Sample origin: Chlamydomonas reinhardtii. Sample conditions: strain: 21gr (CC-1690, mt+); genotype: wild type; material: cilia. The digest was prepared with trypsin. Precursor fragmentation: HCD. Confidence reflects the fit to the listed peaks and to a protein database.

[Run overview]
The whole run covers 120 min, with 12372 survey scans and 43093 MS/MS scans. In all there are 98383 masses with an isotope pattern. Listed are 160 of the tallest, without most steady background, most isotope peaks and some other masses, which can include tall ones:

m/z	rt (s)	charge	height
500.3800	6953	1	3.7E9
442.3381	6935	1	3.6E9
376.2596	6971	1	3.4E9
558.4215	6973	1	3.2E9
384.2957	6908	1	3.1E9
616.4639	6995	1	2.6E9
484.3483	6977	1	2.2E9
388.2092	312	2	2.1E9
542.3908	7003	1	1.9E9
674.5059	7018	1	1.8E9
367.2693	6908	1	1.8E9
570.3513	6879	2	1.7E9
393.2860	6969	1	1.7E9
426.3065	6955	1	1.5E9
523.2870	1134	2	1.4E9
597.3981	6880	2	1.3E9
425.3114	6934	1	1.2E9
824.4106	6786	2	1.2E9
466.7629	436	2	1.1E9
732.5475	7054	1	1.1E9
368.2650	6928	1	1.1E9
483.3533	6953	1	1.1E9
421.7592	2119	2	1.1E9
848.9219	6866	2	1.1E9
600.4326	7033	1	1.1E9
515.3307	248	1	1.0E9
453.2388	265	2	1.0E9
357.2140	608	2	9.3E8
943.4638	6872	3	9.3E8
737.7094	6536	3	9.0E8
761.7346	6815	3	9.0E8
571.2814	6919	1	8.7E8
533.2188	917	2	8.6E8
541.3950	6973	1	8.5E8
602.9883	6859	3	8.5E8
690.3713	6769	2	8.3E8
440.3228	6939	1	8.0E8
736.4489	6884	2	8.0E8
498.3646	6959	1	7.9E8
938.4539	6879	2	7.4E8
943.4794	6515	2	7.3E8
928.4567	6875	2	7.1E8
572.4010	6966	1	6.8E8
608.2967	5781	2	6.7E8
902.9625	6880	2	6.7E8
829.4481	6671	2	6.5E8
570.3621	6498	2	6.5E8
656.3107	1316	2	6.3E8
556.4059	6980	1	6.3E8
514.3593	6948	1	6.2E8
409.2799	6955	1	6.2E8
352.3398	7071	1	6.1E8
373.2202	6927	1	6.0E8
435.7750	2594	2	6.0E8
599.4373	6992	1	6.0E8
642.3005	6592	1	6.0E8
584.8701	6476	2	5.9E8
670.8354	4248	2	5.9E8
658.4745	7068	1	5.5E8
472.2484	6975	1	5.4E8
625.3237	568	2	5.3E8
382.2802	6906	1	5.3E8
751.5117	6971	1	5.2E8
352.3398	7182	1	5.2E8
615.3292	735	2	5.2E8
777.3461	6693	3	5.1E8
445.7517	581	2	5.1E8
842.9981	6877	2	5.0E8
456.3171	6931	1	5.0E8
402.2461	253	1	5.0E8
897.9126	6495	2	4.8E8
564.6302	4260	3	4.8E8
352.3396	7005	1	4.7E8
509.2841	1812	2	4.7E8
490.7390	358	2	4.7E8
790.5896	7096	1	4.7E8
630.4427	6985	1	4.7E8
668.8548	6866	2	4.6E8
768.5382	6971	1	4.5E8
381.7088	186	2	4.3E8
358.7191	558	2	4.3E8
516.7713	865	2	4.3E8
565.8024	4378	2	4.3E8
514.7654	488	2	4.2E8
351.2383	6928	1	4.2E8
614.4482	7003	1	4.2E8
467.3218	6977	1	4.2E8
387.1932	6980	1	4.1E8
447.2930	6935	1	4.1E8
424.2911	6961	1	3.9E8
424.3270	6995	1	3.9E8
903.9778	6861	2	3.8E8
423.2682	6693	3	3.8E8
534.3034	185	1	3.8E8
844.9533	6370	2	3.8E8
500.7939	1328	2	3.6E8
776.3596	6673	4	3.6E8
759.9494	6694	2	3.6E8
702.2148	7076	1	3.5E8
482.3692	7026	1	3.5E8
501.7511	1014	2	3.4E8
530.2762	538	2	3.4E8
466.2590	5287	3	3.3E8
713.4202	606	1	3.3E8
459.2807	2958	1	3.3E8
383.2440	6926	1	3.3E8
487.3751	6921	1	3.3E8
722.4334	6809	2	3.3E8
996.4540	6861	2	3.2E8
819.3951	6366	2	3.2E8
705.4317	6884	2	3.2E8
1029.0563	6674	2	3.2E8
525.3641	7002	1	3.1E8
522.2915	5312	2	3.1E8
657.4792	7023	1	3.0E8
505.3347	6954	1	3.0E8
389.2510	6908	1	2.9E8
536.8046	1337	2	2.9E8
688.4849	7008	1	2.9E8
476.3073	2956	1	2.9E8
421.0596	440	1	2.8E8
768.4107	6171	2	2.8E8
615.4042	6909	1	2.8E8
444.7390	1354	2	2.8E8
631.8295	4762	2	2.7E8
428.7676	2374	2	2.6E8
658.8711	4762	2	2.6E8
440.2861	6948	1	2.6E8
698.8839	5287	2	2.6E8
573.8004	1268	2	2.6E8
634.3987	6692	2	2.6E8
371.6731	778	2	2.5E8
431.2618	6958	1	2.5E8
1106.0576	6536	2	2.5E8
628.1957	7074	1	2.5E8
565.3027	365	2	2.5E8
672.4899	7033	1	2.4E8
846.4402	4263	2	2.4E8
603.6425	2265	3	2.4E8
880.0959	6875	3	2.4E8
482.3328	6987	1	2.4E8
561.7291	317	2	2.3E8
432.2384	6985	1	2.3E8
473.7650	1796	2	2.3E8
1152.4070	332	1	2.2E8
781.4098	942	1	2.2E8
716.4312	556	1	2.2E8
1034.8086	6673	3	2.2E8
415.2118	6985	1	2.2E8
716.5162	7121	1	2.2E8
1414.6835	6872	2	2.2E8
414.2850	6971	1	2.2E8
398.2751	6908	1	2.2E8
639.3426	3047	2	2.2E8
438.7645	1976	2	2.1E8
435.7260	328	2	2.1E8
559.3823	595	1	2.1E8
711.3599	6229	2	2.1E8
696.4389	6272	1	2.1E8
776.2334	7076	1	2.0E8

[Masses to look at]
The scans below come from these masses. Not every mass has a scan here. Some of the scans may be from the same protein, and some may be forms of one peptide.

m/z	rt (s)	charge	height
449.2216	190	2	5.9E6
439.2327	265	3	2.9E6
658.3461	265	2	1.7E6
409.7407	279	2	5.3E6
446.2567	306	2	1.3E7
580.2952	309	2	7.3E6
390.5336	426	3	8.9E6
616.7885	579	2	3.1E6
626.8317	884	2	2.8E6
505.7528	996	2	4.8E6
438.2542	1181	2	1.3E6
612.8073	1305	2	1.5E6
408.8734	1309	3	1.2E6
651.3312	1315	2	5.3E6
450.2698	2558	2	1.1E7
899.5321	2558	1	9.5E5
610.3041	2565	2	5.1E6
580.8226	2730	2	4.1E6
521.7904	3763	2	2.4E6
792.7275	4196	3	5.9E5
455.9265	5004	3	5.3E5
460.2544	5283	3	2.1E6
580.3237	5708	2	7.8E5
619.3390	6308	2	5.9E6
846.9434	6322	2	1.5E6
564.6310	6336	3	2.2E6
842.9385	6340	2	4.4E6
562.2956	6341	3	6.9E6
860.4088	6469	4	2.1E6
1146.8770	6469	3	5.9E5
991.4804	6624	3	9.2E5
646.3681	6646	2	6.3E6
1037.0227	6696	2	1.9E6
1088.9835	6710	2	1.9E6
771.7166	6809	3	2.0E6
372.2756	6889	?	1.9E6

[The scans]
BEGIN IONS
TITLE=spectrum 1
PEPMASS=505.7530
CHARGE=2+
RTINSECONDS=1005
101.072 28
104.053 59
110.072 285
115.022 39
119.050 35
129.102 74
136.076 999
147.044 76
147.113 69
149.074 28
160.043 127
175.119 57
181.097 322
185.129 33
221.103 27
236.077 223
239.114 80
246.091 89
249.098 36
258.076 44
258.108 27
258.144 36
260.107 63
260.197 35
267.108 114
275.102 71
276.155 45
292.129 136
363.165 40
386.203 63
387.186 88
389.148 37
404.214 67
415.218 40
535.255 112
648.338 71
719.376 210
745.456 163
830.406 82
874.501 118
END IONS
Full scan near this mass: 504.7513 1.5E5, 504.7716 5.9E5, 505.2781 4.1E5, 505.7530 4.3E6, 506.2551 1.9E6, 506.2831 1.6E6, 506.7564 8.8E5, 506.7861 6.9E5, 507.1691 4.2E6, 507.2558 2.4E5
Top hit: YQALMQEK
Confidence: 0.99
Other contenders: none close
Fragment matches: 101.072 = immonium Q | 104.053 = immonium M | 129.102 = y1-H2O | 136.076 = immonium Y | 147.113 = y1 | 185.129 = int AL | 258.108 = int QE | 258.144 = y2-H2O | 260.107 = int MQ | 275.102 = b2-NH3 | 276.155 = y2 | 292.129 = b2 | 363.165 = b3 | 386.203 = y3-H2O | 387.186 = y3-NH3 | 389.148 = int MQE | 404.214 = y3 | 415.218 = y7-H2O(2+) | 535.255 = y4 | 648.338 = y5 | 719.376 = y6 | 830.406 = y7-NH3

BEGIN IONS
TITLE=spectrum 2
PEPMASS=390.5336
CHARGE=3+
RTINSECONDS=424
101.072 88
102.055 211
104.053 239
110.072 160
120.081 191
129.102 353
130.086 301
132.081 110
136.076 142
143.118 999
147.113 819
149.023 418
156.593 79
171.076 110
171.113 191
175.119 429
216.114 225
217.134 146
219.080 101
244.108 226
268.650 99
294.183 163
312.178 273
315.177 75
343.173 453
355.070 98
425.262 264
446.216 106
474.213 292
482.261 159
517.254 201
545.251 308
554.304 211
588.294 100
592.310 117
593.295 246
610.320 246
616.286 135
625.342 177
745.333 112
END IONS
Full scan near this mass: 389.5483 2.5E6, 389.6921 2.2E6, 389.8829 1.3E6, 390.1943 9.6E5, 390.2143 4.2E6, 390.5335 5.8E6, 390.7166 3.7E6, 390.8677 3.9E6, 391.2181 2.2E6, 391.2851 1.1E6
Top hit: RGEMAAEIHR
Confidence: 0.99
Other contenders: none close
Fragment matches: 102.055 = immonium E | 104.053 = immonium M | 110.072 = immonium H | 156.593 = y2(2+) | 175.119 = y1 | 268.650 = y4-H2O(2+) | 312.178 = y2 | 315.177 = a3 | 343.173 = b3 | 425.262 = y3 | 446.216 = a4 | 474.213 = b4 | 517.254 = a5 | 545.251 = b5 | 554.304 = y4 | 588.294 = a6 | 616.286 = b6 | 625.342 = y5 | 745.333 = b7

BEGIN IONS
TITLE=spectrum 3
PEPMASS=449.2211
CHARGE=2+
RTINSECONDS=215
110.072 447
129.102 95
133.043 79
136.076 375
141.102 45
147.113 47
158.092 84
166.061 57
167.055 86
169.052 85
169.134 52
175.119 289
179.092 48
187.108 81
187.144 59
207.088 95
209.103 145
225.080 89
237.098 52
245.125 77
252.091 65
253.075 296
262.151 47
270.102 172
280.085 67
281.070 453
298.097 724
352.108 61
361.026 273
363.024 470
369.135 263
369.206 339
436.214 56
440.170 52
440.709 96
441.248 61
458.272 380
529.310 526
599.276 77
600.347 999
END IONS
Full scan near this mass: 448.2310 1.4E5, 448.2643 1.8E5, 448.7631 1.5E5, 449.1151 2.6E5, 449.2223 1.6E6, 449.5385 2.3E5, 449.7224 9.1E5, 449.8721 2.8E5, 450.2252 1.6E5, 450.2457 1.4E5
Top hit: C[Carbamidomethyl]HAAPVSR
Confidence: 0.99
Other contenders: none close
Fragment matches: 110.072 = immonium H | 133.043 = a1 | 158.092 = y1-NH3 | 175.119 = y1 | 187.108 = int VS | 209.103 = int HA | 245.125 = y2-NH3 | 262.151 = y2 | 270.102 = a2 | 280.085 = b2-H2O | 298.097 = b2 | 369.135 = b3 | 369.206 = y7(2+) | 440.170 = b4 | 440.709 = p-NH3(2+) | 441.248 = y4-NH3 | 458.272 = y4 | 529.310 = y5 | 600.347 = y6

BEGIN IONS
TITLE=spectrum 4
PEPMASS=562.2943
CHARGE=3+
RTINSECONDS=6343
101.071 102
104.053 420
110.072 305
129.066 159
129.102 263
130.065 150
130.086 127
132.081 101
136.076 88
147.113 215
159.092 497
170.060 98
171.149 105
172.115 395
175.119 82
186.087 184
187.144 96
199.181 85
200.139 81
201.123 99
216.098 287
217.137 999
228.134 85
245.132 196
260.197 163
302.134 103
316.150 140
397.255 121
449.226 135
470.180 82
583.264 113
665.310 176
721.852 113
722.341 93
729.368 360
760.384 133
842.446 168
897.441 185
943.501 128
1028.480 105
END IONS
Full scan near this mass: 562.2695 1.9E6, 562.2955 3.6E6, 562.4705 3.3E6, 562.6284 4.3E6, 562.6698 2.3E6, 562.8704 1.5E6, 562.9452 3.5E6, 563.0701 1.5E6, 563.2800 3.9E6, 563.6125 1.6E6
Top hit: TNANLDLTISNMHLK
Confidence: 0.99
Other contenders: none close
Fragment matches: 104.053 = immonium M | 110.072 = immonium H | 129.102 = y1-H2O | 130.086 = y1-NH3 | 147.113 = y1 | 216.098 = b2 | 260.197 = y2 | 397.255 = y3 | 470.180 = int SNMH | 729.368 = y6 | 842.446 = y7 | 943.501 = y8

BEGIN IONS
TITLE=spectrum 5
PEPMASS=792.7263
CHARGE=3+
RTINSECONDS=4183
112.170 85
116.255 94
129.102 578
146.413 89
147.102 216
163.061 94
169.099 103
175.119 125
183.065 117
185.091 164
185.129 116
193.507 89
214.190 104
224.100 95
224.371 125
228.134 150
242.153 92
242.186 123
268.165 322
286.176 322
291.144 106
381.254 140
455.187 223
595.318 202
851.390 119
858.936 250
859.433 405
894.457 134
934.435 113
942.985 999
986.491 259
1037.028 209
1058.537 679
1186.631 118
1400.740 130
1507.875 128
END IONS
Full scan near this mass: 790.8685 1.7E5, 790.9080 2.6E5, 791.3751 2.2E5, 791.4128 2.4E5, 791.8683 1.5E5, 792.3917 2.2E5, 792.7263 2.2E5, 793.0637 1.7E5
Top hit: GSGTTSPAPAAGTGRPDLADTYVGR picked at isotope +1
Confidence: 0.90
Other contenders: none close
Fragment matches: 175.119 = y1 | 595.318 = y5 | 858.936 = y17(2+) | 859.433 = y17(2+) 13C | 894.457 = y8 | 942.985 = y19(2+) | 986.491 = y20(2+) | 1037.028 = y21(2+)

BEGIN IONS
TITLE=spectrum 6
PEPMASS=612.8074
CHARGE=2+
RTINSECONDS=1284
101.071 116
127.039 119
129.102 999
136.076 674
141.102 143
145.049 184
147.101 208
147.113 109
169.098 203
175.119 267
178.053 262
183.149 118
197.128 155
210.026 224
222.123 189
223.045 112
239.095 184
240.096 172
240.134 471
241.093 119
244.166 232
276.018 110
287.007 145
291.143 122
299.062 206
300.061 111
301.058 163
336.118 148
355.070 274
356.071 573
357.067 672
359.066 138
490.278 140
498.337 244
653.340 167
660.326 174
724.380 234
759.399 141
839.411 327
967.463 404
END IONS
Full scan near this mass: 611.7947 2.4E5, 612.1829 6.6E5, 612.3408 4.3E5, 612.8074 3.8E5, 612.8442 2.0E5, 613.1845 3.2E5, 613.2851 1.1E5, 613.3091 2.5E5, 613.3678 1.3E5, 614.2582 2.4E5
Top hit: EKQDAYALMR
Confidence: 0.99
Other contenders: none close
Fragment matches: 101.071 = immonium Q | 136.076 = immonium Y | 175.119 = y1 | 240.134 = b2-H2O | 490.278 = y4 | 653.340 = y5 | 724.380 = y6 | 839.411 = y7 | 967.463 = y8

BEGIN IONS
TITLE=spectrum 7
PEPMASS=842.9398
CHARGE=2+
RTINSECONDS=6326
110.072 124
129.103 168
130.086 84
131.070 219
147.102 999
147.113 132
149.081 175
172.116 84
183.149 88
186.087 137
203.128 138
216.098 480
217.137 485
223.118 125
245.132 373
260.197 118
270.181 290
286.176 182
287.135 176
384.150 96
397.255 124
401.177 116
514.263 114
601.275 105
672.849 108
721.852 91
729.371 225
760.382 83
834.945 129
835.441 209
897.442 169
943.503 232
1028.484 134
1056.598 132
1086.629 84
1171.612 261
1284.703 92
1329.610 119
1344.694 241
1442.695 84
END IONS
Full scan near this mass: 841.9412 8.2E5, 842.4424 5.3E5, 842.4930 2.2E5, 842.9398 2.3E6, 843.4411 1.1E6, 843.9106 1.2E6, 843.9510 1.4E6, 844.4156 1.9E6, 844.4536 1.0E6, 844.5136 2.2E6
The same neutral mass as scan 4, at another charge and at about the same time. Recurring here: scan 4's b2, y1, y2, y3, y6 and y8.
Top hit: TNANLDLTISNMHLK
Confidence: 0.99
Other contenders: none close
Fragment matches: 110.072 = immonium H | 129.103 = y1-H2O | 130.086 = y1-NH3 | 147.113 = y1 | 216.098 = b2 | 260.197 = y2 | 287.135 = b3 | 384.150 = b4-NH3 | 397.255 = y3 | 401.177 = b4 | 514.263 = b5 | 729.371 = y6 | 943.503 = y8 | 1171.612 = y10 | 1284.703 = y11

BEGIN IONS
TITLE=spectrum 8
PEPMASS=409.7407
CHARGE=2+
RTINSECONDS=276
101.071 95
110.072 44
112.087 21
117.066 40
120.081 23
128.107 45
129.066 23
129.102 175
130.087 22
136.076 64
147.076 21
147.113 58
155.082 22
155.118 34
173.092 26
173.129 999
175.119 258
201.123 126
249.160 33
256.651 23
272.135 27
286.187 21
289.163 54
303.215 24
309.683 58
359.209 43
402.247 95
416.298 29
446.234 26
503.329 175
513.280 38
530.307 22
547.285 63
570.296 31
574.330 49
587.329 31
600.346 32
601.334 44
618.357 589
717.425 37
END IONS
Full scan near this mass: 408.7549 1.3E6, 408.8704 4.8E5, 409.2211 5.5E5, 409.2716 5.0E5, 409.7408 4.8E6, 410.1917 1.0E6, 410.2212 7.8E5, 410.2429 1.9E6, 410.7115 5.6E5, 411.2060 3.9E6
Top hit: TVDSLKR
Confidence: 0.99
Other contenders: none close
Fragment matches: 112.087 = immonium R-NH3 | 173.129 = a2 | 175.119 = y1 | 201.123 = b2 | 286.187 = y2-NH3 | 303.215 = y2 | 309.683 = y5(2+) | 416.298 = y3 | 503.329 = y4 | 600.346 = y5-H2O | 601.334 = y5-NH3 | 618.357 = y5 | 717.425 = y6

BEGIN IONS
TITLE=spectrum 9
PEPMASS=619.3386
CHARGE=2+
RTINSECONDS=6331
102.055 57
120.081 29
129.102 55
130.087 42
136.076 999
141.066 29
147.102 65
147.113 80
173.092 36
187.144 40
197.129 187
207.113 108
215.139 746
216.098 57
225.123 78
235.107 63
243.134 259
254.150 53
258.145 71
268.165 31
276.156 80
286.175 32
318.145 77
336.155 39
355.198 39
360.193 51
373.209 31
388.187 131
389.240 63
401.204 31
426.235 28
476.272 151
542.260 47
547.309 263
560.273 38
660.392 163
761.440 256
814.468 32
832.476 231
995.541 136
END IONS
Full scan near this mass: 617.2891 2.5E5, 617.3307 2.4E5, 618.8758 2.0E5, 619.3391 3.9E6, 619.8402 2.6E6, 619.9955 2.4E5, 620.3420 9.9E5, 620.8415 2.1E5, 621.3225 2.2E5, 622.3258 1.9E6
Top hit: ELYATIASLEK
Confidence: 0.99
Other contenders: none close
Fragment matches: 102.055 = a1 | 129.102 = y1-H2O | 130.087 = y1-NH3 | 136.076 = immonium Y | 147.113 = y1 | 173.092 = int AT | 207.113 = int YA-CO | 215.139 = a2 | 225.123 = b2-H2O | 235.107 = int YA | 243.134 = b2 | 258.145 = y2-H2O | 268.165 = int ATI-H2O | 276.156 = y2 | 286.175 = int ATI | 318.145 = int YAT-H2O | 336.155 = int YAT | 373.209 = int TIAS | 388.187 = b3-H2O | 389.240 = y3 | 401.204 = int ASLE | 476.272 = y4 | 547.309 = y5 | 560.273 = b5-H2O | 660.392 = y6 | 761.440 = y7 | 814.468 = y8-H2O | 832.476 = y8 | 995.541 = y9

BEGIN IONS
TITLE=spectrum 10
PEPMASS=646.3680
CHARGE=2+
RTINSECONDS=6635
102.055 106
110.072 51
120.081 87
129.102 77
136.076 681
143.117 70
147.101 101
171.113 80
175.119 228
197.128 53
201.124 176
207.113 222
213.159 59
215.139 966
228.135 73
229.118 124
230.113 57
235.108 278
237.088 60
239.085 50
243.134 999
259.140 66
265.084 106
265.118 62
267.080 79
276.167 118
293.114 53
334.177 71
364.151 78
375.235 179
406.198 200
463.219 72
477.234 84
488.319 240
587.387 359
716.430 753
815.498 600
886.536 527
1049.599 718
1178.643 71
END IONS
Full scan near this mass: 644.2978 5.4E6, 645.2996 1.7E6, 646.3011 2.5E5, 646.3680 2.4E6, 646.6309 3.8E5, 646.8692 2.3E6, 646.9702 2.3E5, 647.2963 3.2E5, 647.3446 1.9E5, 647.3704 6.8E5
Top hit: LEYAVEVLVTR
Confidence: 0.99
Other contenders: none close
Fragment matches: 102.055 = immonium E | 136.076 = immonium Y | 143.117 = int AV-CO | 171.113 = int AV | 175.119 = y1 | 201.124 = int VT | 207.113 = int YA-CO | 213.159 = int VL | 215.139 = a2 | 229.118 = int VE | 235.108 = int YA | 243.134 = b2 | 259.140 = y2-NH3 | 265.118 = int EY-CO | 276.167 = y2 | 293.114 = int EY | 334.177 = int YAV | 364.151 = int EYA | 375.235 = y3 | 406.198 = b3 | 463.219 = int EYAV | 477.234 = b4 | 488.319 = y4 | 587.387 = y5 | 716.430 = y6 | 815.498 = y7 | 886.536 = y8 | 1049.599 = y9 | 1178.643 = y10

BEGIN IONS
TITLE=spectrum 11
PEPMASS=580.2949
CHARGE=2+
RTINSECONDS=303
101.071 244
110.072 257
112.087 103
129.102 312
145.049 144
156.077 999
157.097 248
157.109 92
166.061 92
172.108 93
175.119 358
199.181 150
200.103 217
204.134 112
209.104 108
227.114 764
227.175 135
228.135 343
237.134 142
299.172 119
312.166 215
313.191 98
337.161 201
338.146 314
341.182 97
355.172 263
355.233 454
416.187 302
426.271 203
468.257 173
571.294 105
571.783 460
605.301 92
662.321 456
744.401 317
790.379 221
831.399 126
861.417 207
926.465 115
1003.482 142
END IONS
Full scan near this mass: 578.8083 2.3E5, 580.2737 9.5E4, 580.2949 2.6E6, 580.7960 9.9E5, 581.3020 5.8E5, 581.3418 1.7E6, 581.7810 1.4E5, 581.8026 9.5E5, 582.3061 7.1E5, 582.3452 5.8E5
Top hit: GVAAAQGGGGSTAR
Confidence: 0.99
Other contenders: none close
Fragment matches: 101.071 = immonium Q | 112.087 = immonium R-NH3 | 129.102 = a2 | 157.097 = b2 | 157.109 = y1-H2O | 175.119 = y1 | 228.135 = b3 | 299.172 = b4 | 571.294 = p-H2O(2+) | 571.783 = p-NH3(2+) | 605.301 = y7 | 662.321 = y8 | 790.379 = y9 | 861.417 = y10

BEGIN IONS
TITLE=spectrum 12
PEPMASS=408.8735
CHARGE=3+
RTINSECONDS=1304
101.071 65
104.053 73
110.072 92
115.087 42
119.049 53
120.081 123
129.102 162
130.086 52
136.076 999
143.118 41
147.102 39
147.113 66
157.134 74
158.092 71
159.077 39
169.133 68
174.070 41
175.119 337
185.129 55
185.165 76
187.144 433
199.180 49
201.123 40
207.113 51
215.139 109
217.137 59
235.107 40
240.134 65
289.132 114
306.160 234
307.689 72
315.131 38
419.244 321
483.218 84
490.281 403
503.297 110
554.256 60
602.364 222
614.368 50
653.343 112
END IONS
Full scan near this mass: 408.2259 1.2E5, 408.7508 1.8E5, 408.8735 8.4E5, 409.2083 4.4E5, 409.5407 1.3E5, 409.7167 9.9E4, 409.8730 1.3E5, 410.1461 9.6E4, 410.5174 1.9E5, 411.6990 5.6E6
Same neutral mass as scan 6, in a different charge state and at about the same time. Shared peaks include that scan's y1, y4 and y5.
Top hit: EKQDAYALMR
Confidence: 0.99
Other contenders: none close
Fragment matches: 101.071 = immonium Q | 104.053 = immonium M | 136.076 = immonium Y | 157.134 = int AL-CO | 158.092 = y1-NH3 | 175.119 = y1 | 185.129 = int AL | 207.113 = int AY-CO | 235.107 = int AY | 240.134 = b2-H2O | 289.132 = y2-NH3 | 306.160 = y2 | 315.131 = int QDA | 419.244 = y3 | 483.218 = b4-H2O | 490.281 = y4 | 554.256 = b5-H2O | 653.343 = y5

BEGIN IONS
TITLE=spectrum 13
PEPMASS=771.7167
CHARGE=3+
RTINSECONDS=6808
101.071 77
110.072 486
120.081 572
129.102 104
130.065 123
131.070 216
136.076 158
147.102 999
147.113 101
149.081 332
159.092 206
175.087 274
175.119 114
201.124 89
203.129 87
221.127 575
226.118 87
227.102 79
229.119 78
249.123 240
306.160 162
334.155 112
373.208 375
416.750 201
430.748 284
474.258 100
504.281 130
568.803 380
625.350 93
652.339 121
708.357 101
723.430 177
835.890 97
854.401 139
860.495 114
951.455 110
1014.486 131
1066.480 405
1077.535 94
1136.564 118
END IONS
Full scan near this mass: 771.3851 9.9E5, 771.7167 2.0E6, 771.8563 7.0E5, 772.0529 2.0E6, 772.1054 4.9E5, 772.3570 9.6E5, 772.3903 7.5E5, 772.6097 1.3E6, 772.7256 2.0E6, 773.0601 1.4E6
Top hit: TFSPDRYPIVGQGWSFTPEK picked at isotope +1
Confidence: 0.85
Other contenders: none close
Fragment matches: 101.071 = immonium Q | 120.081 = immonium F | 129.102 = y1-H2O | 136.076 = immonium Y | 147.113 = y1 | 159.092 = immonium W | 221.127 = a2 | 229.119 = y4-NH3(2+) | 249.123 = b2 | 373.208 = y3 | 474.258 = y4 | 708.357 = y6 | 951.455 = y8 | 1077.535 = b9

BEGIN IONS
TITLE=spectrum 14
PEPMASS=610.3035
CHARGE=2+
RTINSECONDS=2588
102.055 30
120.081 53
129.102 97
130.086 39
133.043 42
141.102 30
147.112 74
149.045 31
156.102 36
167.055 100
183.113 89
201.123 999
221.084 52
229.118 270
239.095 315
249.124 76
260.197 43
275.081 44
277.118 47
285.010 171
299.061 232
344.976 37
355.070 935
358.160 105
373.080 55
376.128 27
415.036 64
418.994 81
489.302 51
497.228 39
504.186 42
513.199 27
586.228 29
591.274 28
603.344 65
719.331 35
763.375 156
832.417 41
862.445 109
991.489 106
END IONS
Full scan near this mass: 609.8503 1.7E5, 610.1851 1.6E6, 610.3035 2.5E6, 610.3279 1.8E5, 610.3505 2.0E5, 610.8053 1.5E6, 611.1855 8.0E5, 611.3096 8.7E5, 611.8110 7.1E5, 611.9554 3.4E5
Top hit: DIEVC[Carbamidomethyl]NTQIK
Confidence: 0.99
Other contenders: none close
Fragment matches: 102.055 = immonium E | 129.102 = y1-H2O | 130.086 = y1-NH3 | 133.043 = immonium C(cam) | 147.112 = y1 | 201.123 = a2 | 229.118 = b2 | 260.197 = y2 | 275.081 = int C[Carbamidomethyl]N | 358.160 = b3 | 376.128 = int C[Carbamidomethyl]NT | 489.302 = y4 | 504.186 = int C[Carbamidomethyl]NTQ | 603.344 = y5 | 763.375 = y6 | 862.445 = y7 | 991.489 = y8

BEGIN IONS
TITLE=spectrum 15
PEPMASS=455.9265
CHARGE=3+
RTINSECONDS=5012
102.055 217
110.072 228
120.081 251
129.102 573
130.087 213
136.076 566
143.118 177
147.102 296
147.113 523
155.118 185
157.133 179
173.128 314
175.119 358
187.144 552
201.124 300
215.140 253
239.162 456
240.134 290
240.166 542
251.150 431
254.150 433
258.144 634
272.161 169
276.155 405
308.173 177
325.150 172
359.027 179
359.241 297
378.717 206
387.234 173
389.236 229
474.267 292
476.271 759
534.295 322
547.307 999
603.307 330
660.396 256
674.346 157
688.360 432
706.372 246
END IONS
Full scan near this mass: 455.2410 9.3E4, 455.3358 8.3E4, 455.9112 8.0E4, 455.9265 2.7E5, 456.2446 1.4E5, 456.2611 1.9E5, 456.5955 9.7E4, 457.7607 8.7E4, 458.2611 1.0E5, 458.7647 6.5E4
Relative to scan 9, the neutral mass is about 128.10 Da heavier. Shared peaks include that scan's y1, y2, y3, y4, y5 and y6.
Top hit: KELYATIASLEK
Confidence: 0.99
Other contenders: none close
Fragment matches: 102.055 = immonium E | 129.102 = y1-H2O | 130.087 = y1-NH3 | 136.076 = immonium Y | 147.113 = y1 | 173.128 = int SL-CO | 187.144 = int TI-CO | 201.124 = int SL | 215.140 = int TI | 240.134 = b2-H2O | 254.150 = int IAS-H2O | 258.144 = b2 | 272.161 = int IAS | 276.155 = y2 | 389.236 = y3 | 476.271 = y4 | 534.295 = b4 | 547.307 = y5 | 660.396 = y6 | 688.360 = b6-H2O | 706.372 = b6
Likely co-fragmented peptide: LHGLAEAAEDALR/3 at m/z 455.91, with 175.119 = y1 | 251.150 = b2 | 308.173 = b3 | 359.241 = y3 | 474.267 = y4 | 603.307 = y5 | 674.346 = y6

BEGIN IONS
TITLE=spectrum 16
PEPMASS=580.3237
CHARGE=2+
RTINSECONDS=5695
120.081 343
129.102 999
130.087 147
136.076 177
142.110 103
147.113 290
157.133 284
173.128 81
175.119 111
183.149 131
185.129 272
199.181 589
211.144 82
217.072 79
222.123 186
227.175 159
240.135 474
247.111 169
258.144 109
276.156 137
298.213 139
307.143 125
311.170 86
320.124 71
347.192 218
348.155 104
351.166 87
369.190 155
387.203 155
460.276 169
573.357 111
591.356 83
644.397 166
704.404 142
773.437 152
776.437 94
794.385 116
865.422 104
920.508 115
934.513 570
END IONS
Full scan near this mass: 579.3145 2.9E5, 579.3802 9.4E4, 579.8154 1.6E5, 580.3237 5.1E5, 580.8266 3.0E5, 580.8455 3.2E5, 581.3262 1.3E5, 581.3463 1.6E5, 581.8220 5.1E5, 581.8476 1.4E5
Top hit: [Gln->pyro-Glu]-QKFEALLAEK
Confidence: 0.99
Other contenders: none close
Fragment matches: 120.081 = immonium F | 129.102 = y1-H2O | 130.087 = y1-NH3 | 147.113 = y1 | 222.123 = b2-H2O | 240.135 = b2 | 258.144 = y2-H2O | 276.156 = y2 | 298.213 = int ALL | 347.192 = y3 | 348.155 = int FEA | 369.190 = b3-H2O | 387.203 = b3 | 460.276 = y4 | 573.357 = y5 | 644.397 = y6 | 773.437 = y7 | 920.508 = y8

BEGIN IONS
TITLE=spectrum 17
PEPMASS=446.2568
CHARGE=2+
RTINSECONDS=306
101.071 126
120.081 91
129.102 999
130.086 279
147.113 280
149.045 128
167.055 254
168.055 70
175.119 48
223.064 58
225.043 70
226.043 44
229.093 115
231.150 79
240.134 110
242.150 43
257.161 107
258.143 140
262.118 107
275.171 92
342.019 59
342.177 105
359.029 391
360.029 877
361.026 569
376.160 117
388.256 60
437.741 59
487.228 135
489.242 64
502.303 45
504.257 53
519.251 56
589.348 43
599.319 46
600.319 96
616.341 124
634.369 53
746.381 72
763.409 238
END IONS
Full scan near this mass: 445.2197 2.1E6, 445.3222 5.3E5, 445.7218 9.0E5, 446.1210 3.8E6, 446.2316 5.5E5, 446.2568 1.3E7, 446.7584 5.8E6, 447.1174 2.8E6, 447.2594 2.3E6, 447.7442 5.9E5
Top hit: KFNNLQK
Confidence: 0.99
Other contenders: none close
Fragment matches: 101.071 = immonium Q | 120.081 = immonium F | 129.102 = y1-H2O | 130.086 = y1-NH3 | 147.113 = y1 | 257.161 = y2-H2O | 258.143 = y2-NH3 | 275.171 = y2 | 342.177 = int NNL | 376.160 = int FNN | 388.256 = y3 | 437.741 = p-NH3(2+) | 487.228 = b4-NH3 | 489.242 = int FNNL | 502.303 = y4 | 504.257 = b4 | 600.319 = b5-NH3 | 616.341 = y5 | 746.381 = y6-NH3 | 763.409 = y6

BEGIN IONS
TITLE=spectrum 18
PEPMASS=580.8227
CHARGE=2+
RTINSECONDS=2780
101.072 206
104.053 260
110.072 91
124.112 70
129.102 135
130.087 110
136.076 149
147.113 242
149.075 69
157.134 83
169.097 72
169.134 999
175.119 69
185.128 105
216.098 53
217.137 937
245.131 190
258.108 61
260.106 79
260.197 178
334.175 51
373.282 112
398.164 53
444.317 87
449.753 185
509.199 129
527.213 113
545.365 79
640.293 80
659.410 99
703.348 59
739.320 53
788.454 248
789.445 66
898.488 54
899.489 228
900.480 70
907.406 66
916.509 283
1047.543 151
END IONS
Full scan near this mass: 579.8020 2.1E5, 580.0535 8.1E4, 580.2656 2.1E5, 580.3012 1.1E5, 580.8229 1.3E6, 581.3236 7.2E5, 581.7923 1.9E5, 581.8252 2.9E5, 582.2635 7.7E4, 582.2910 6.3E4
Top hit: IMQENTALIK
Confidence: 0.99
Other contenders: none close
Fragment matches: 101.072 = immonium Q | 104.053 = immonium M | 129.102 = y1-H2O | 130.087 = y1-NH3 | 147.113 = y1 | 157.134 = int AL-CO | 185.128 = int AL | 216.098 = int NT | 217.137 = a2 | 245.131 = b2 | 258.108 = int QE | 260.106 = int MQ | 260.197 = y2 | 373.282 = y3 | 444.317 = y4 | 449.753 = y8-H2O(2+) | 545.365 = y5 | 659.410 = y6 | 788.454 = y7 | 898.488 = y8-H2O | 899.489 = y8-NH3 | 916.509 = y8 | 1047.543 = y9

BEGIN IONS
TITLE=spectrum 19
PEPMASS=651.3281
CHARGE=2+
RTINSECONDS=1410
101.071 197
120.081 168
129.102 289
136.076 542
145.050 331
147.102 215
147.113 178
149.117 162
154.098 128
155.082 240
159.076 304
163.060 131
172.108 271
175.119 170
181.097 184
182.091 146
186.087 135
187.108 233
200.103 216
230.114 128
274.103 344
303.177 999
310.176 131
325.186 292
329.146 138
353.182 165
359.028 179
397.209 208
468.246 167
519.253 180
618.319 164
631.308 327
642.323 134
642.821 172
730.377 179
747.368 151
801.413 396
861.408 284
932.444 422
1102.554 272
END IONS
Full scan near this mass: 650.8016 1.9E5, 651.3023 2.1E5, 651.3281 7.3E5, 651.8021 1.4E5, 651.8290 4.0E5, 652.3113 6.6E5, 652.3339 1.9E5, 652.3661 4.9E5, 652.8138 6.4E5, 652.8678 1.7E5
Top hit: QAGLANEVTDQR
Confidence: 0.99
Other contenders: none close
Fragment matches: 101.071 = a1 | 172.108 = a2 | 175.119 = y1 | 182.091 = b2-H2O | 186.087 = int AN | 200.103 = b2 | 303.177 = y2 | 353.182 = b4-NH3 | 519.253 = y4 | 618.319 = y5 | 642.323 = p-H2O(2+) | 642.821 = p-H2O(2+) 13C | 747.368 = y6 | 861.408 = y7 | 932.444 = y8 | 1102.554 = y10
Likely co-fragmented peptide: TGDTQAVYASYK/2 at m/z 652.31, with 147.113 = y1 | 159.076 = b2 | 274.103 = b3 | 310.176 = y2 | 397.209 = y3 | 468.246 = y4 | 631.308 = y5 | 730.377 = y6 | 801.413 = y7

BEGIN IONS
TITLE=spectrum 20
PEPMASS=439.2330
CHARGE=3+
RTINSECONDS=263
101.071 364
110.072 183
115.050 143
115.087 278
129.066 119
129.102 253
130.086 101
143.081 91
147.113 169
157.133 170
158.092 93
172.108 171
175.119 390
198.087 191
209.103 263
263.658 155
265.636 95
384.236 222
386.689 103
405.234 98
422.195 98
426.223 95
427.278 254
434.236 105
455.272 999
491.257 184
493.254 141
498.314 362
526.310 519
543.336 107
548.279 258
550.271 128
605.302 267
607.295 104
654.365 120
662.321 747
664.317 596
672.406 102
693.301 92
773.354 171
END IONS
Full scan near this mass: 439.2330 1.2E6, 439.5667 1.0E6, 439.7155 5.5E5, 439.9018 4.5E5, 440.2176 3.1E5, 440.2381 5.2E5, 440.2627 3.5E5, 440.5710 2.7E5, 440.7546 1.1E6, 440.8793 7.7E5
Relative to scan 11, this peptide measures about 156.10 Da heavier. Shared peaks include scan 11's y1, y7 and y8. Moved by the same mass: that scan's b3 to 384.236 (b4 here), b4 to 455.272 (b5 here).
Top hit: RGVAAAQGGGGSTAR
Confidence: 0.99
Other contenders: none close
Fragment matches: 101.071 = immonium Q | 115.050 = int GG | 115.087 = int AA-CO | 143.081 = int AA | 158.092 = y1-NH3 | 175.119 = y1 | 263.658 = b6(2+) | 265.636 = y6-H2O(2+) | 384.236 = b4 | 386.689 = y9-H2O(2+) | 427.278 = a5 | 434.236 = y4 | 455.272 = b5 | 491.257 = y5 | 498.314 = a6 | 526.310 = b6 | 548.279 = y6 | 605.302 = y7 | 654.365 = b7 | 662.321 = y8 | 773.354 = y9-NH3

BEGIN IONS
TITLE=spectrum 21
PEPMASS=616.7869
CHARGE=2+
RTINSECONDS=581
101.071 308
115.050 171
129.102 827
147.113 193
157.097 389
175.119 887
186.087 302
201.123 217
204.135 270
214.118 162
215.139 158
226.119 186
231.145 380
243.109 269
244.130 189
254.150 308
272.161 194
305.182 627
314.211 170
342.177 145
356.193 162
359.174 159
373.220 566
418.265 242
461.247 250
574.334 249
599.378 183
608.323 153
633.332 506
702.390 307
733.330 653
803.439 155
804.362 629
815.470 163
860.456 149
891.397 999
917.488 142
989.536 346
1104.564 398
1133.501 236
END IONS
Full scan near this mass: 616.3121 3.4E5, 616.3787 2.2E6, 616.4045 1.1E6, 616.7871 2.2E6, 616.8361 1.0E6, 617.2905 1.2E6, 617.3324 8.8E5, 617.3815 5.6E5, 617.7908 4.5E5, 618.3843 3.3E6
Top hit: VGGQSADGGMPTR
Confidence: 0.99
Other contenders: none close
Fragment matches: 101.071 = immonium Q | 115.050 = int GG | 129.102 = a2 | 157.097 = b2 | 175.119 = y1 | 186.087 = int GQ | 214.118 = b3 | 243.109 = int GGQ | 342.177 = b4 | 356.193 = y3-NH3 | 373.220 = y3 | 733.330 = y7 | 804.362 = y8 | 891.397 = y9 | 1133.501 = y12

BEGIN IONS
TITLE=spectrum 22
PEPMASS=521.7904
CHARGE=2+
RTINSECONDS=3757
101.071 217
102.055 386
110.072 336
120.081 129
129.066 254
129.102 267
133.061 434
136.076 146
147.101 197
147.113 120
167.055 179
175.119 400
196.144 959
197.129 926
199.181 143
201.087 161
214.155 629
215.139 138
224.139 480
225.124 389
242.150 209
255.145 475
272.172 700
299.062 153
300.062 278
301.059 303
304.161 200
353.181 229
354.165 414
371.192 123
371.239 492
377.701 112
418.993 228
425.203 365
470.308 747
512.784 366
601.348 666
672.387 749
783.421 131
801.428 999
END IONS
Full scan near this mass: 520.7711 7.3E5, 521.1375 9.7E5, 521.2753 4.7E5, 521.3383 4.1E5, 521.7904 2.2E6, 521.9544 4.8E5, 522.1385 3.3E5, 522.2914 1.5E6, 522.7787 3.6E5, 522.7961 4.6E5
Top hit: QLEAMVVPR
Confidence: 0.99
Other contenders: none close
Fragment matches: 101.071 = a1 | 102.055 = immonium E | 175.119 = y1 | 197.129 = int VP | 201.087 = int EA | 214.155 = a2 | 224.139 = b2-H2O | 225.124 = b2-NH3 | 242.150 = b2 | 255.145 = y2-NH3 | 272.172 = y2 | 353.181 = b3-H2O | 354.165 = b3-NH3 | 371.192 = b3 | 371.239 = y3 | 425.203 = b4-NH3 | 470.308 = y4 | 512.784 = p-H2O(2+) | 601.348 = y5 | 672.387 = y6 | 783.421 = y7-H2O | 801.428 = y7

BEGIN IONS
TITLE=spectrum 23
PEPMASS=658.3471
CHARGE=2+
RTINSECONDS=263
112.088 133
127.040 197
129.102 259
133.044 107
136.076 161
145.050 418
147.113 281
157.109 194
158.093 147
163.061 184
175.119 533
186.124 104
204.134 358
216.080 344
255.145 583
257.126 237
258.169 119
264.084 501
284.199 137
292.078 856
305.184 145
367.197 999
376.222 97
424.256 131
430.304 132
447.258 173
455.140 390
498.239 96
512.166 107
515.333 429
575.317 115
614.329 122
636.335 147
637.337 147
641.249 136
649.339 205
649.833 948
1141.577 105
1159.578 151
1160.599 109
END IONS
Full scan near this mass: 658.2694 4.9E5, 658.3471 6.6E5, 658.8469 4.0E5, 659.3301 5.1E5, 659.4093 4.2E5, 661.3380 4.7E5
Top hit: RGVAAAQGGGGSTAR
Confidence: 0.60
Other contenders: none close
Fragment matches: 112.088 = immonium R-NH3 | 157.109 = y1-H2O | 158.093 = y1-NH3 | 175.119 = y1 | 257.126 = int AQG | 637.337 = b7-NH3 | 649.339 = p-H2O(2+) | 649.833 = p-NH3(2+) | 1141.577 = b14 | 1159.578 = y14

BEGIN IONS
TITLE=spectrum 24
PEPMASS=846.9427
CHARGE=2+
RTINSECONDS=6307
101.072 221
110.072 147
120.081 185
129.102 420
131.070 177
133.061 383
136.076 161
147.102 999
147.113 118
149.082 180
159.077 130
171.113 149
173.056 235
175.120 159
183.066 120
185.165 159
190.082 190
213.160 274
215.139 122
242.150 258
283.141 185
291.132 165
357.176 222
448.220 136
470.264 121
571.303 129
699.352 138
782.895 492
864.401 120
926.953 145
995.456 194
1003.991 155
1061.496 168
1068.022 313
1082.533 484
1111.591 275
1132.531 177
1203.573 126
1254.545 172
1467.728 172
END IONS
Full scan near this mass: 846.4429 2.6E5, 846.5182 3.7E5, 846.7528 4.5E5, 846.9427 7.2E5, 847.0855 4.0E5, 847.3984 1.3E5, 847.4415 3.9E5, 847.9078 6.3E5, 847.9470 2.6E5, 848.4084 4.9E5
Top hit: KPPFDLGFGTGGVGNTK picked at isotope +1
Confidence: 0.55
Other contenders: none close
Fragment matches: 120.081 = immonium F | 129.102 = y1-H2O | 147.113 = y1

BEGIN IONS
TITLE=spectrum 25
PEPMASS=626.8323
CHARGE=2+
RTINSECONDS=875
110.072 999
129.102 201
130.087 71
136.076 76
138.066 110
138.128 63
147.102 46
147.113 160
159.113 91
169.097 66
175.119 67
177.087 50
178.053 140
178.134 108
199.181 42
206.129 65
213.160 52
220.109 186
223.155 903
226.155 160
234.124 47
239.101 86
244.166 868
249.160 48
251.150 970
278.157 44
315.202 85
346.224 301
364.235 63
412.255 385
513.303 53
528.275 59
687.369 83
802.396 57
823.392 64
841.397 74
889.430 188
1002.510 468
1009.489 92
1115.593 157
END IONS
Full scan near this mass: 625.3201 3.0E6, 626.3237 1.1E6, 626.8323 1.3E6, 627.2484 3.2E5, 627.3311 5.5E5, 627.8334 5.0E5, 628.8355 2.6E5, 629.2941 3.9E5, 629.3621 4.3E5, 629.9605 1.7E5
Top hit: HLLSDSSTPAPK
Confidence: 0.99
Other contenders: none close
Fragment matches: 110.072 = immonium H | 129.102 = y1-H2O | 130.087 = y1-NH3 | 147.113 = y1 | 169.097 = int PA | 223.155 = a2 | 226.155 = y2-H2O | 244.166 = y2 | 251.150 = b2 | 315.202 = y3 | 346.224 = b3-H2O | 364.235 = b3 | 412.255 = y4 | 513.303 = y5 | 687.369 = y7 | 802.396 = y8 | 823.392 = b8-H2O | 841.397 = b8 | 889.430 = y9 | 1002.510 = y10 | 1009.489 = b10 | 1115.593 = y11

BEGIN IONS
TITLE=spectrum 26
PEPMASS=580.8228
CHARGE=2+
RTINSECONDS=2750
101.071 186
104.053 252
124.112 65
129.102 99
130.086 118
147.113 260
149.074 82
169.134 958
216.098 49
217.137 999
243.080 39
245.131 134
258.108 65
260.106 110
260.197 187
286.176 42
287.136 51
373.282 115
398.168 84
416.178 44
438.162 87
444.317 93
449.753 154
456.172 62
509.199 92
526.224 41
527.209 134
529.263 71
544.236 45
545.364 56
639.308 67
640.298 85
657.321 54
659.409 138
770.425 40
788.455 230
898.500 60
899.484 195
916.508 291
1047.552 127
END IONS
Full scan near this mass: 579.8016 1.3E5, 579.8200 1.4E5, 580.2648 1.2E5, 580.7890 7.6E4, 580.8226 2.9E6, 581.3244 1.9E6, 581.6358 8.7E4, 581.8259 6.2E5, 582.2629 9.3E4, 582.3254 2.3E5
Same precursor as scan 18. Shared peaks include that scan's y2, y3, y4, y5, y6, y7, y8 and y9.
Top hit: IMQENTALIK
Confidence: 0.99
Other contenders: none close
Fragment matches: 101.071 = immonium Q | 104.053 = immonium M | 129.102 = y1-H2O | 130.086 = y1-NH3 | 147.113 = y1 | 216.098 = int NT | 217.137 = a2 | 245.131 = b2 | 258.108 = int QE | 260.106 = int MQ | 260.197 = y2 | 286.176 = int TAL | 287.136 = int NTA | 373.282 = y3 | 416.178 = int ENTA | 444.317 = y4 | 449.753 = y8-H2O(2+) | 545.364 = y5 | 659.409 = y6 | 788.455 = y7 | 898.500 = y8-H2O | 899.484 = y8-NH3 | 916.508 = y8 | 1047.552 = y9

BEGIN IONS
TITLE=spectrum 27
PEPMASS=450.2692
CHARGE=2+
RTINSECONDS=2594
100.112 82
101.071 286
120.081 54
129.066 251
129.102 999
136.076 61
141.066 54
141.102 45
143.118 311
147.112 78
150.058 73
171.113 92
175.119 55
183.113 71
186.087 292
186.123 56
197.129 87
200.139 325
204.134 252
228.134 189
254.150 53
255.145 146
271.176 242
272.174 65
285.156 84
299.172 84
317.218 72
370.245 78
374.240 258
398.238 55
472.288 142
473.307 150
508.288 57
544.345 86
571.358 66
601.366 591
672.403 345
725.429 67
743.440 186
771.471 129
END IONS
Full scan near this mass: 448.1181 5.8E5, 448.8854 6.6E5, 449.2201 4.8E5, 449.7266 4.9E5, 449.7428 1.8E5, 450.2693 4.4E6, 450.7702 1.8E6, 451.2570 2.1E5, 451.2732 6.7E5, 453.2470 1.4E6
Top hit: GAGLGAVGLGK
Confidence: 0.99
Other contenders: none close
Fragment matches: 101.071 = a2 | 129.066 = b2 | 129.102 = y1-H2O | 147.112 = y1 | 186.087 = b3 | 186.123 = y2-H2O | 204.134 = y2 | 228.134 = int GLG | 271.176 = a4 | 285.156 = int GAVG | 299.172 = b4 | 317.218 = y3 | 374.240 = y4 | 473.307 = y5 | 508.288 = b7-H2O | 544.345 = y6 | 601.366 = y7 | 771.471 = y9

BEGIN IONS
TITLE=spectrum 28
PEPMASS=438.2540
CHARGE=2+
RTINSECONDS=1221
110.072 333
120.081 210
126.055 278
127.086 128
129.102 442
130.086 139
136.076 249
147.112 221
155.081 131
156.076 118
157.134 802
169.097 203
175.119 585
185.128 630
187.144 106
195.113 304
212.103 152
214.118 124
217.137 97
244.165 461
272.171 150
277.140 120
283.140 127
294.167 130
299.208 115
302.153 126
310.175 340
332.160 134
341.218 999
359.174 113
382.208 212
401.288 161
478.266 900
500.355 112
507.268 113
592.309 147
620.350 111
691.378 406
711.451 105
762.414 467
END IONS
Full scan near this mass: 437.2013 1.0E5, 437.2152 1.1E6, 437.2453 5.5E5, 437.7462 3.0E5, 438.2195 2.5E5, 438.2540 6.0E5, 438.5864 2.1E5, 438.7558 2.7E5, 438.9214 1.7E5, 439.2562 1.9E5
Top hit: IAVNPAYK
Confidence: 0.99
Other contenders: none close
Fragment matches: 129.102 = y1-H2O | 130.086 = y1-NH3 | 136.076 = immonium Y | 147.112 = y1 | 157.134 = a2 | 185.128 = b2 | 283.140 = int NPA | 310.175 = y2 | 332.160 = int PAY | 382.208 = int AVNP | 478.266 = y4 | 592.309 = y5 | 691.378 = y6 | 762.414 = y7

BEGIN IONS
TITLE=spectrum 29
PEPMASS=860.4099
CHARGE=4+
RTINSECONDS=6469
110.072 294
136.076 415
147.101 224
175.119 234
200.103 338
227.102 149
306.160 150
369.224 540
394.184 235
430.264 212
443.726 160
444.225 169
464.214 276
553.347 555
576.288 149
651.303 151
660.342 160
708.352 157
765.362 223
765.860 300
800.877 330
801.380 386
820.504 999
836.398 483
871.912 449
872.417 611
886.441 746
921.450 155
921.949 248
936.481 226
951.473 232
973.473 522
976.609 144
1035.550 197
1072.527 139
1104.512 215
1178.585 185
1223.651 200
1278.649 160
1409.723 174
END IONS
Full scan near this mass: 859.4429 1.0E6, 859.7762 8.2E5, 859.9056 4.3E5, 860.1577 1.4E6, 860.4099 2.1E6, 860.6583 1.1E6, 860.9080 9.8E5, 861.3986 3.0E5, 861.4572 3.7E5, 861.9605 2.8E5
Top hit: AAHNPEAVHNPYIDAAAVPSSGYMSPEYQPPR picked at isotope +2
Confidence: 0.90
Other contenders: none close
Fragment matches: 110.072 = immonium H | 136.076 = immonium Y | 175.119 = y1 | 227.102 = int PE | 369.224 = y3 | 394.184 = b4 | 443.726 = y7(2+) | 444.225 = y7(2+) 13C | 651.303 = b12(2+) | 660.342 = y5 | 765.362 = b14(2+) | 765.860 = b14(2+) 13C | 800.877 = b15(2+) | 801.380 = b15(2+) 13C | 836.398 = b16(2+) | 871.912 = b17(2+) | 872.417 = b17(2+) 13C | 886.441 = y7 | 921.450 = b18(2+) | 921.949 = b18(2+) 13C | 973.473 = y8 | 1104.512 = y9

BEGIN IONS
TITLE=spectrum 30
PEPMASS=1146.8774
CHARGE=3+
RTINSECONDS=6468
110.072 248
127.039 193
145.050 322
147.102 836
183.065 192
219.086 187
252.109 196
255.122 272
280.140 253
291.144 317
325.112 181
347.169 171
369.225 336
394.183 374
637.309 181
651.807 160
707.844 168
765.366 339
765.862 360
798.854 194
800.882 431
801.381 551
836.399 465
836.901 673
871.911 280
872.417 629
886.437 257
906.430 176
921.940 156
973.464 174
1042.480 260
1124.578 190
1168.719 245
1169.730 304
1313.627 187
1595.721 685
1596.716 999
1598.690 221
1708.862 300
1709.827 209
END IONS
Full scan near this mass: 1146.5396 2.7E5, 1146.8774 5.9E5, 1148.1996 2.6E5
Top hit: AAHNPEAVHNPYIDAAAVPSSGYMSPEYQPPR picked at isotope +2
Confidence: 0.80
Other contenders: AAHNPEAVHN[Deamidated]PYIDAAAVPSSGYMSPEYQPPR picked at isotope +1 [0.10]
Fragment matches under the best match: 110.072 = immonium H | 280.140 = b3 | 369.225 = y3 | 394.183 = b4 | 707.844 = b13(2+) | 765.366 = b14(2+) | 765.862 = b14(2+) 13C | 800.882 = b15(2+) | 801.381 = b15(2+) 13C | 836.399 = b16(2+) | 836.901 = b16(2+) 13C | 871.911 = b17(2+) | 872.417 = b17(2+) 13C | 886.437 = y7 | 973.464 = y8 | 1595.721 = y14 | 1596.716 = y14 13C

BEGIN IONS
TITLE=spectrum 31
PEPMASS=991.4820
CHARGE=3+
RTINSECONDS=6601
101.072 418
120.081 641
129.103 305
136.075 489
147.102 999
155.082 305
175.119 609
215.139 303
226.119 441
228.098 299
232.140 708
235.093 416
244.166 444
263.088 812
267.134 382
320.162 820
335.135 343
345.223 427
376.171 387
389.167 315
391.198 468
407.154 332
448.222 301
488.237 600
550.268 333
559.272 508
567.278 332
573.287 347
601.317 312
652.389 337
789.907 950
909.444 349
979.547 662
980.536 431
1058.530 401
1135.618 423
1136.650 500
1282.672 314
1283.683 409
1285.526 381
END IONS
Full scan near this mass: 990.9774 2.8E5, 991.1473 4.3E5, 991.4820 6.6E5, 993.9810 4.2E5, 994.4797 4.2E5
Top hit: GTSPGAESEDALATDQSAFGVAQQGHLLGR picked at isotope +2
Confidence: 0.60
Other contenders: none close
Fragment matches: 101.072 = immonium Q | 120.081 = immonium F | 175.119 = y1 | 226.119 = int PGA | 228.098 = b3-H2O | 232.140 = y2 | 345.223 = y3 | 652.389 = y6 | 979.547 = y9 | 1135.618 = y11

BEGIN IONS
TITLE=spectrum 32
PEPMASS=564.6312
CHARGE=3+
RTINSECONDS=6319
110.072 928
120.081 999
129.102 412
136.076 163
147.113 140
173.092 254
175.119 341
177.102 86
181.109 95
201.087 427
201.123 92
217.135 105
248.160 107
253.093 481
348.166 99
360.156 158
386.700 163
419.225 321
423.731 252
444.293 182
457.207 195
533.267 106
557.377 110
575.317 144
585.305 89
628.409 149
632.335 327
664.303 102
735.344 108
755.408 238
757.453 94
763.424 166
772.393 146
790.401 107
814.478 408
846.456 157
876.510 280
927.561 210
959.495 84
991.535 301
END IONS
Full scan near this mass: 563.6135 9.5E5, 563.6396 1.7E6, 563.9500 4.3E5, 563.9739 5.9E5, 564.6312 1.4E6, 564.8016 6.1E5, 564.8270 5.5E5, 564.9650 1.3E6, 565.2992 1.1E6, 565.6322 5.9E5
Top hit: KPPFDLGFGTGGVGNTK
Confidence: 0.99
Other contenders: none close
Fragment matches: 120.081 = immonium F | 129.102 = y1-H2O | 147.113 = y1 | 173.092 = y3-NH3(2+) | 248.160 = y2 | 360.156 = int PFD | 386.700 = y9-H2O(2+) | 419.225 = y4 | 457.207 = int PPFD | 575.317 = y6 | 585.305 = b5 | 632.335 = y7 | 755.408 = b7 | 772.393 = y9-H2O | 790.401 = y9 | 959.495 = b9

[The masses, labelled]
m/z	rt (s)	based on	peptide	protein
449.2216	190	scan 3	C[Carbamidomethyl]HAAPVSR	Uncharacterized protein (A0A2K3DTF4)
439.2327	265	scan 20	RGVAAAQGGGGSTAR	Uncharacterized protein (A0A2K3DTQ6)
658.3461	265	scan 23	RGVAAAQGGGGSTAR (uncertain)	Uncharacterized protein (A0A2K3DTQ6), if the peptide is right
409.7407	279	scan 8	TVDSLKR	Uncharacterized protein (A0A2K3DTF4)
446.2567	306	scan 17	KFNNLQK	Uncharacterized protein (A0A2K3DTF4)
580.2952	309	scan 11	GVAAAQGGGGSTAR	Uncharacterized protein (A0A2K3DTQ6)
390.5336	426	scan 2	RGEMAAEIHR	Uncharacterized protein (A0A2K3DTQ6)
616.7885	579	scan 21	VGGQSADGGMPTR	Uncharacterized protein (A0A2K3DTQ6)
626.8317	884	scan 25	HLLSDSSTPAPK	Uncharacterized protein (A0A2K3DTQ6)
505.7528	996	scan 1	YQALMQEK	Uncharacterized protein (A0A2K3DTF4)
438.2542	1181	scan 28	IAVNPAYK	Uncharacterized protein (A0A2K3DTQ6)
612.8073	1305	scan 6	EKQDAYALMR	Uncharacterized protein (A0A2K3DTF4)
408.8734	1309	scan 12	EKQDAYALMR	Uncharacterized protein (A0A2K3DTF4)
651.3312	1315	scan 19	QAGLANEVTDQR	Uncharacterized protein (A0A2K3DTF4)
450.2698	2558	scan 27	GAGLGAVGLGK	Uncharacterized protein (A0A2K3DTF4)
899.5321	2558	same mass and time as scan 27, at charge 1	GAGLGAVGLGK	Uncharacterized protein (A0A2K3DTF4)
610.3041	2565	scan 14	DIEVC[Carbamidomethyl]NTQIK	Uncharacterized protein (A0A2K3DTF4)
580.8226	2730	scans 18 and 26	IMQENTALIK	Uncharacterized protein (A0A2K3DTF4)
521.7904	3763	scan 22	QLEAMVVPR	Uncharacterized protein (A0A2K3DTF4)
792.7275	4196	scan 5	GSGTTSPAPAAGTGRPDLADTYVGR picked at isotope +1	Uncharacterized protein (A0A2K3DTQ6)
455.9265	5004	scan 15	KELYATIASLEK	Uncharacterized protein (A0A2K3DTF4)
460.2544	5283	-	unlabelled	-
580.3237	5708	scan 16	[Gln->pyro-Glu]-QKFEALLAEK	Uncharacterized protein (A0A2K3DTF4)
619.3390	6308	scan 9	ELYATIASLEK	Uncharacterized protein (A0A2K3DTF4)
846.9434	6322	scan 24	KPPFDLGFGTGGVGNTK picked at isotope +1 (uncertain)	Uncharacterized protein (A0A2K3DTQ6), if the peptide is right
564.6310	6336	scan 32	KPPFDLGFGTGGVGNTK	Uncharacterized protein (A0A2K3DTQ6)
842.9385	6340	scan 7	TNANLDLTISNMHLK	Uncharacterized protein (A0A2K3DTF4)
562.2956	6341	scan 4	TNANLDLTISNMHLK	Uncharacterized protein (A0A2K3DTF4)
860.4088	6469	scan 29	AAHNPEAVHNPYIDAAAVPSSGYMSPEYQPPR picked at isotope +2	Uncharacterized protein (A0A2K3DTQ6)
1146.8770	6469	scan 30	AAHNPEAVHNPYIDAAAVPSSGYMSPEYQPPR picked at isotope +2 (uncertain)	Uncharacterized protein (A0A2K3DTQ6)
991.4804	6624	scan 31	GTSPGAESEDALATDQSAFGVAQQGHLLGR picked at isotope +2 (uncertain)	Uncharacterized protein (A0A2K3DTQ6), if the peptide is right
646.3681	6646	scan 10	LEYAVEVLVTR	Uncharacterized protein (A0A2K3DTF4)
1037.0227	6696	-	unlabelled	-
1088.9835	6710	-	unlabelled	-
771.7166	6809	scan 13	TFSPDRYPIVGQGWSFTPEK picked at isotope +1	Uncharacterized protein (A0A2K3DTQ6)
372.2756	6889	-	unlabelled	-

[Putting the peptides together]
- Scans 1, 3, 4, 6, 7, 8, 9, 10, 12, 14, 15, 16, 17, 18, 19, 22, 26 and 27: 15 peptides of Uncharacterized protein (CHLRE_04g217914v5, A0A2K3DTF4). These scans cover residues 592-599, 639-649, 704-713, 753-760, 870-886, 893-904, 982-1008, 1010-1019, 1077-1083, 1099-1108, 1122-1132 and 1182-1190 of its 1316 residues.
- Scans 2, 5, 11, 13, 20, 21, 25, 28, 29, 30 and 32: 10 peptides of Uncharacterized protein (CHLRE_04g216000v5, A0A2K3DTQ6). These scans cover residues 29-60, 228-252, 314-330, 333-347, 422-434, 492-519, 558-569 and 669-678 of its 897 residues. Scans 23, 24 and 31 may belong here too.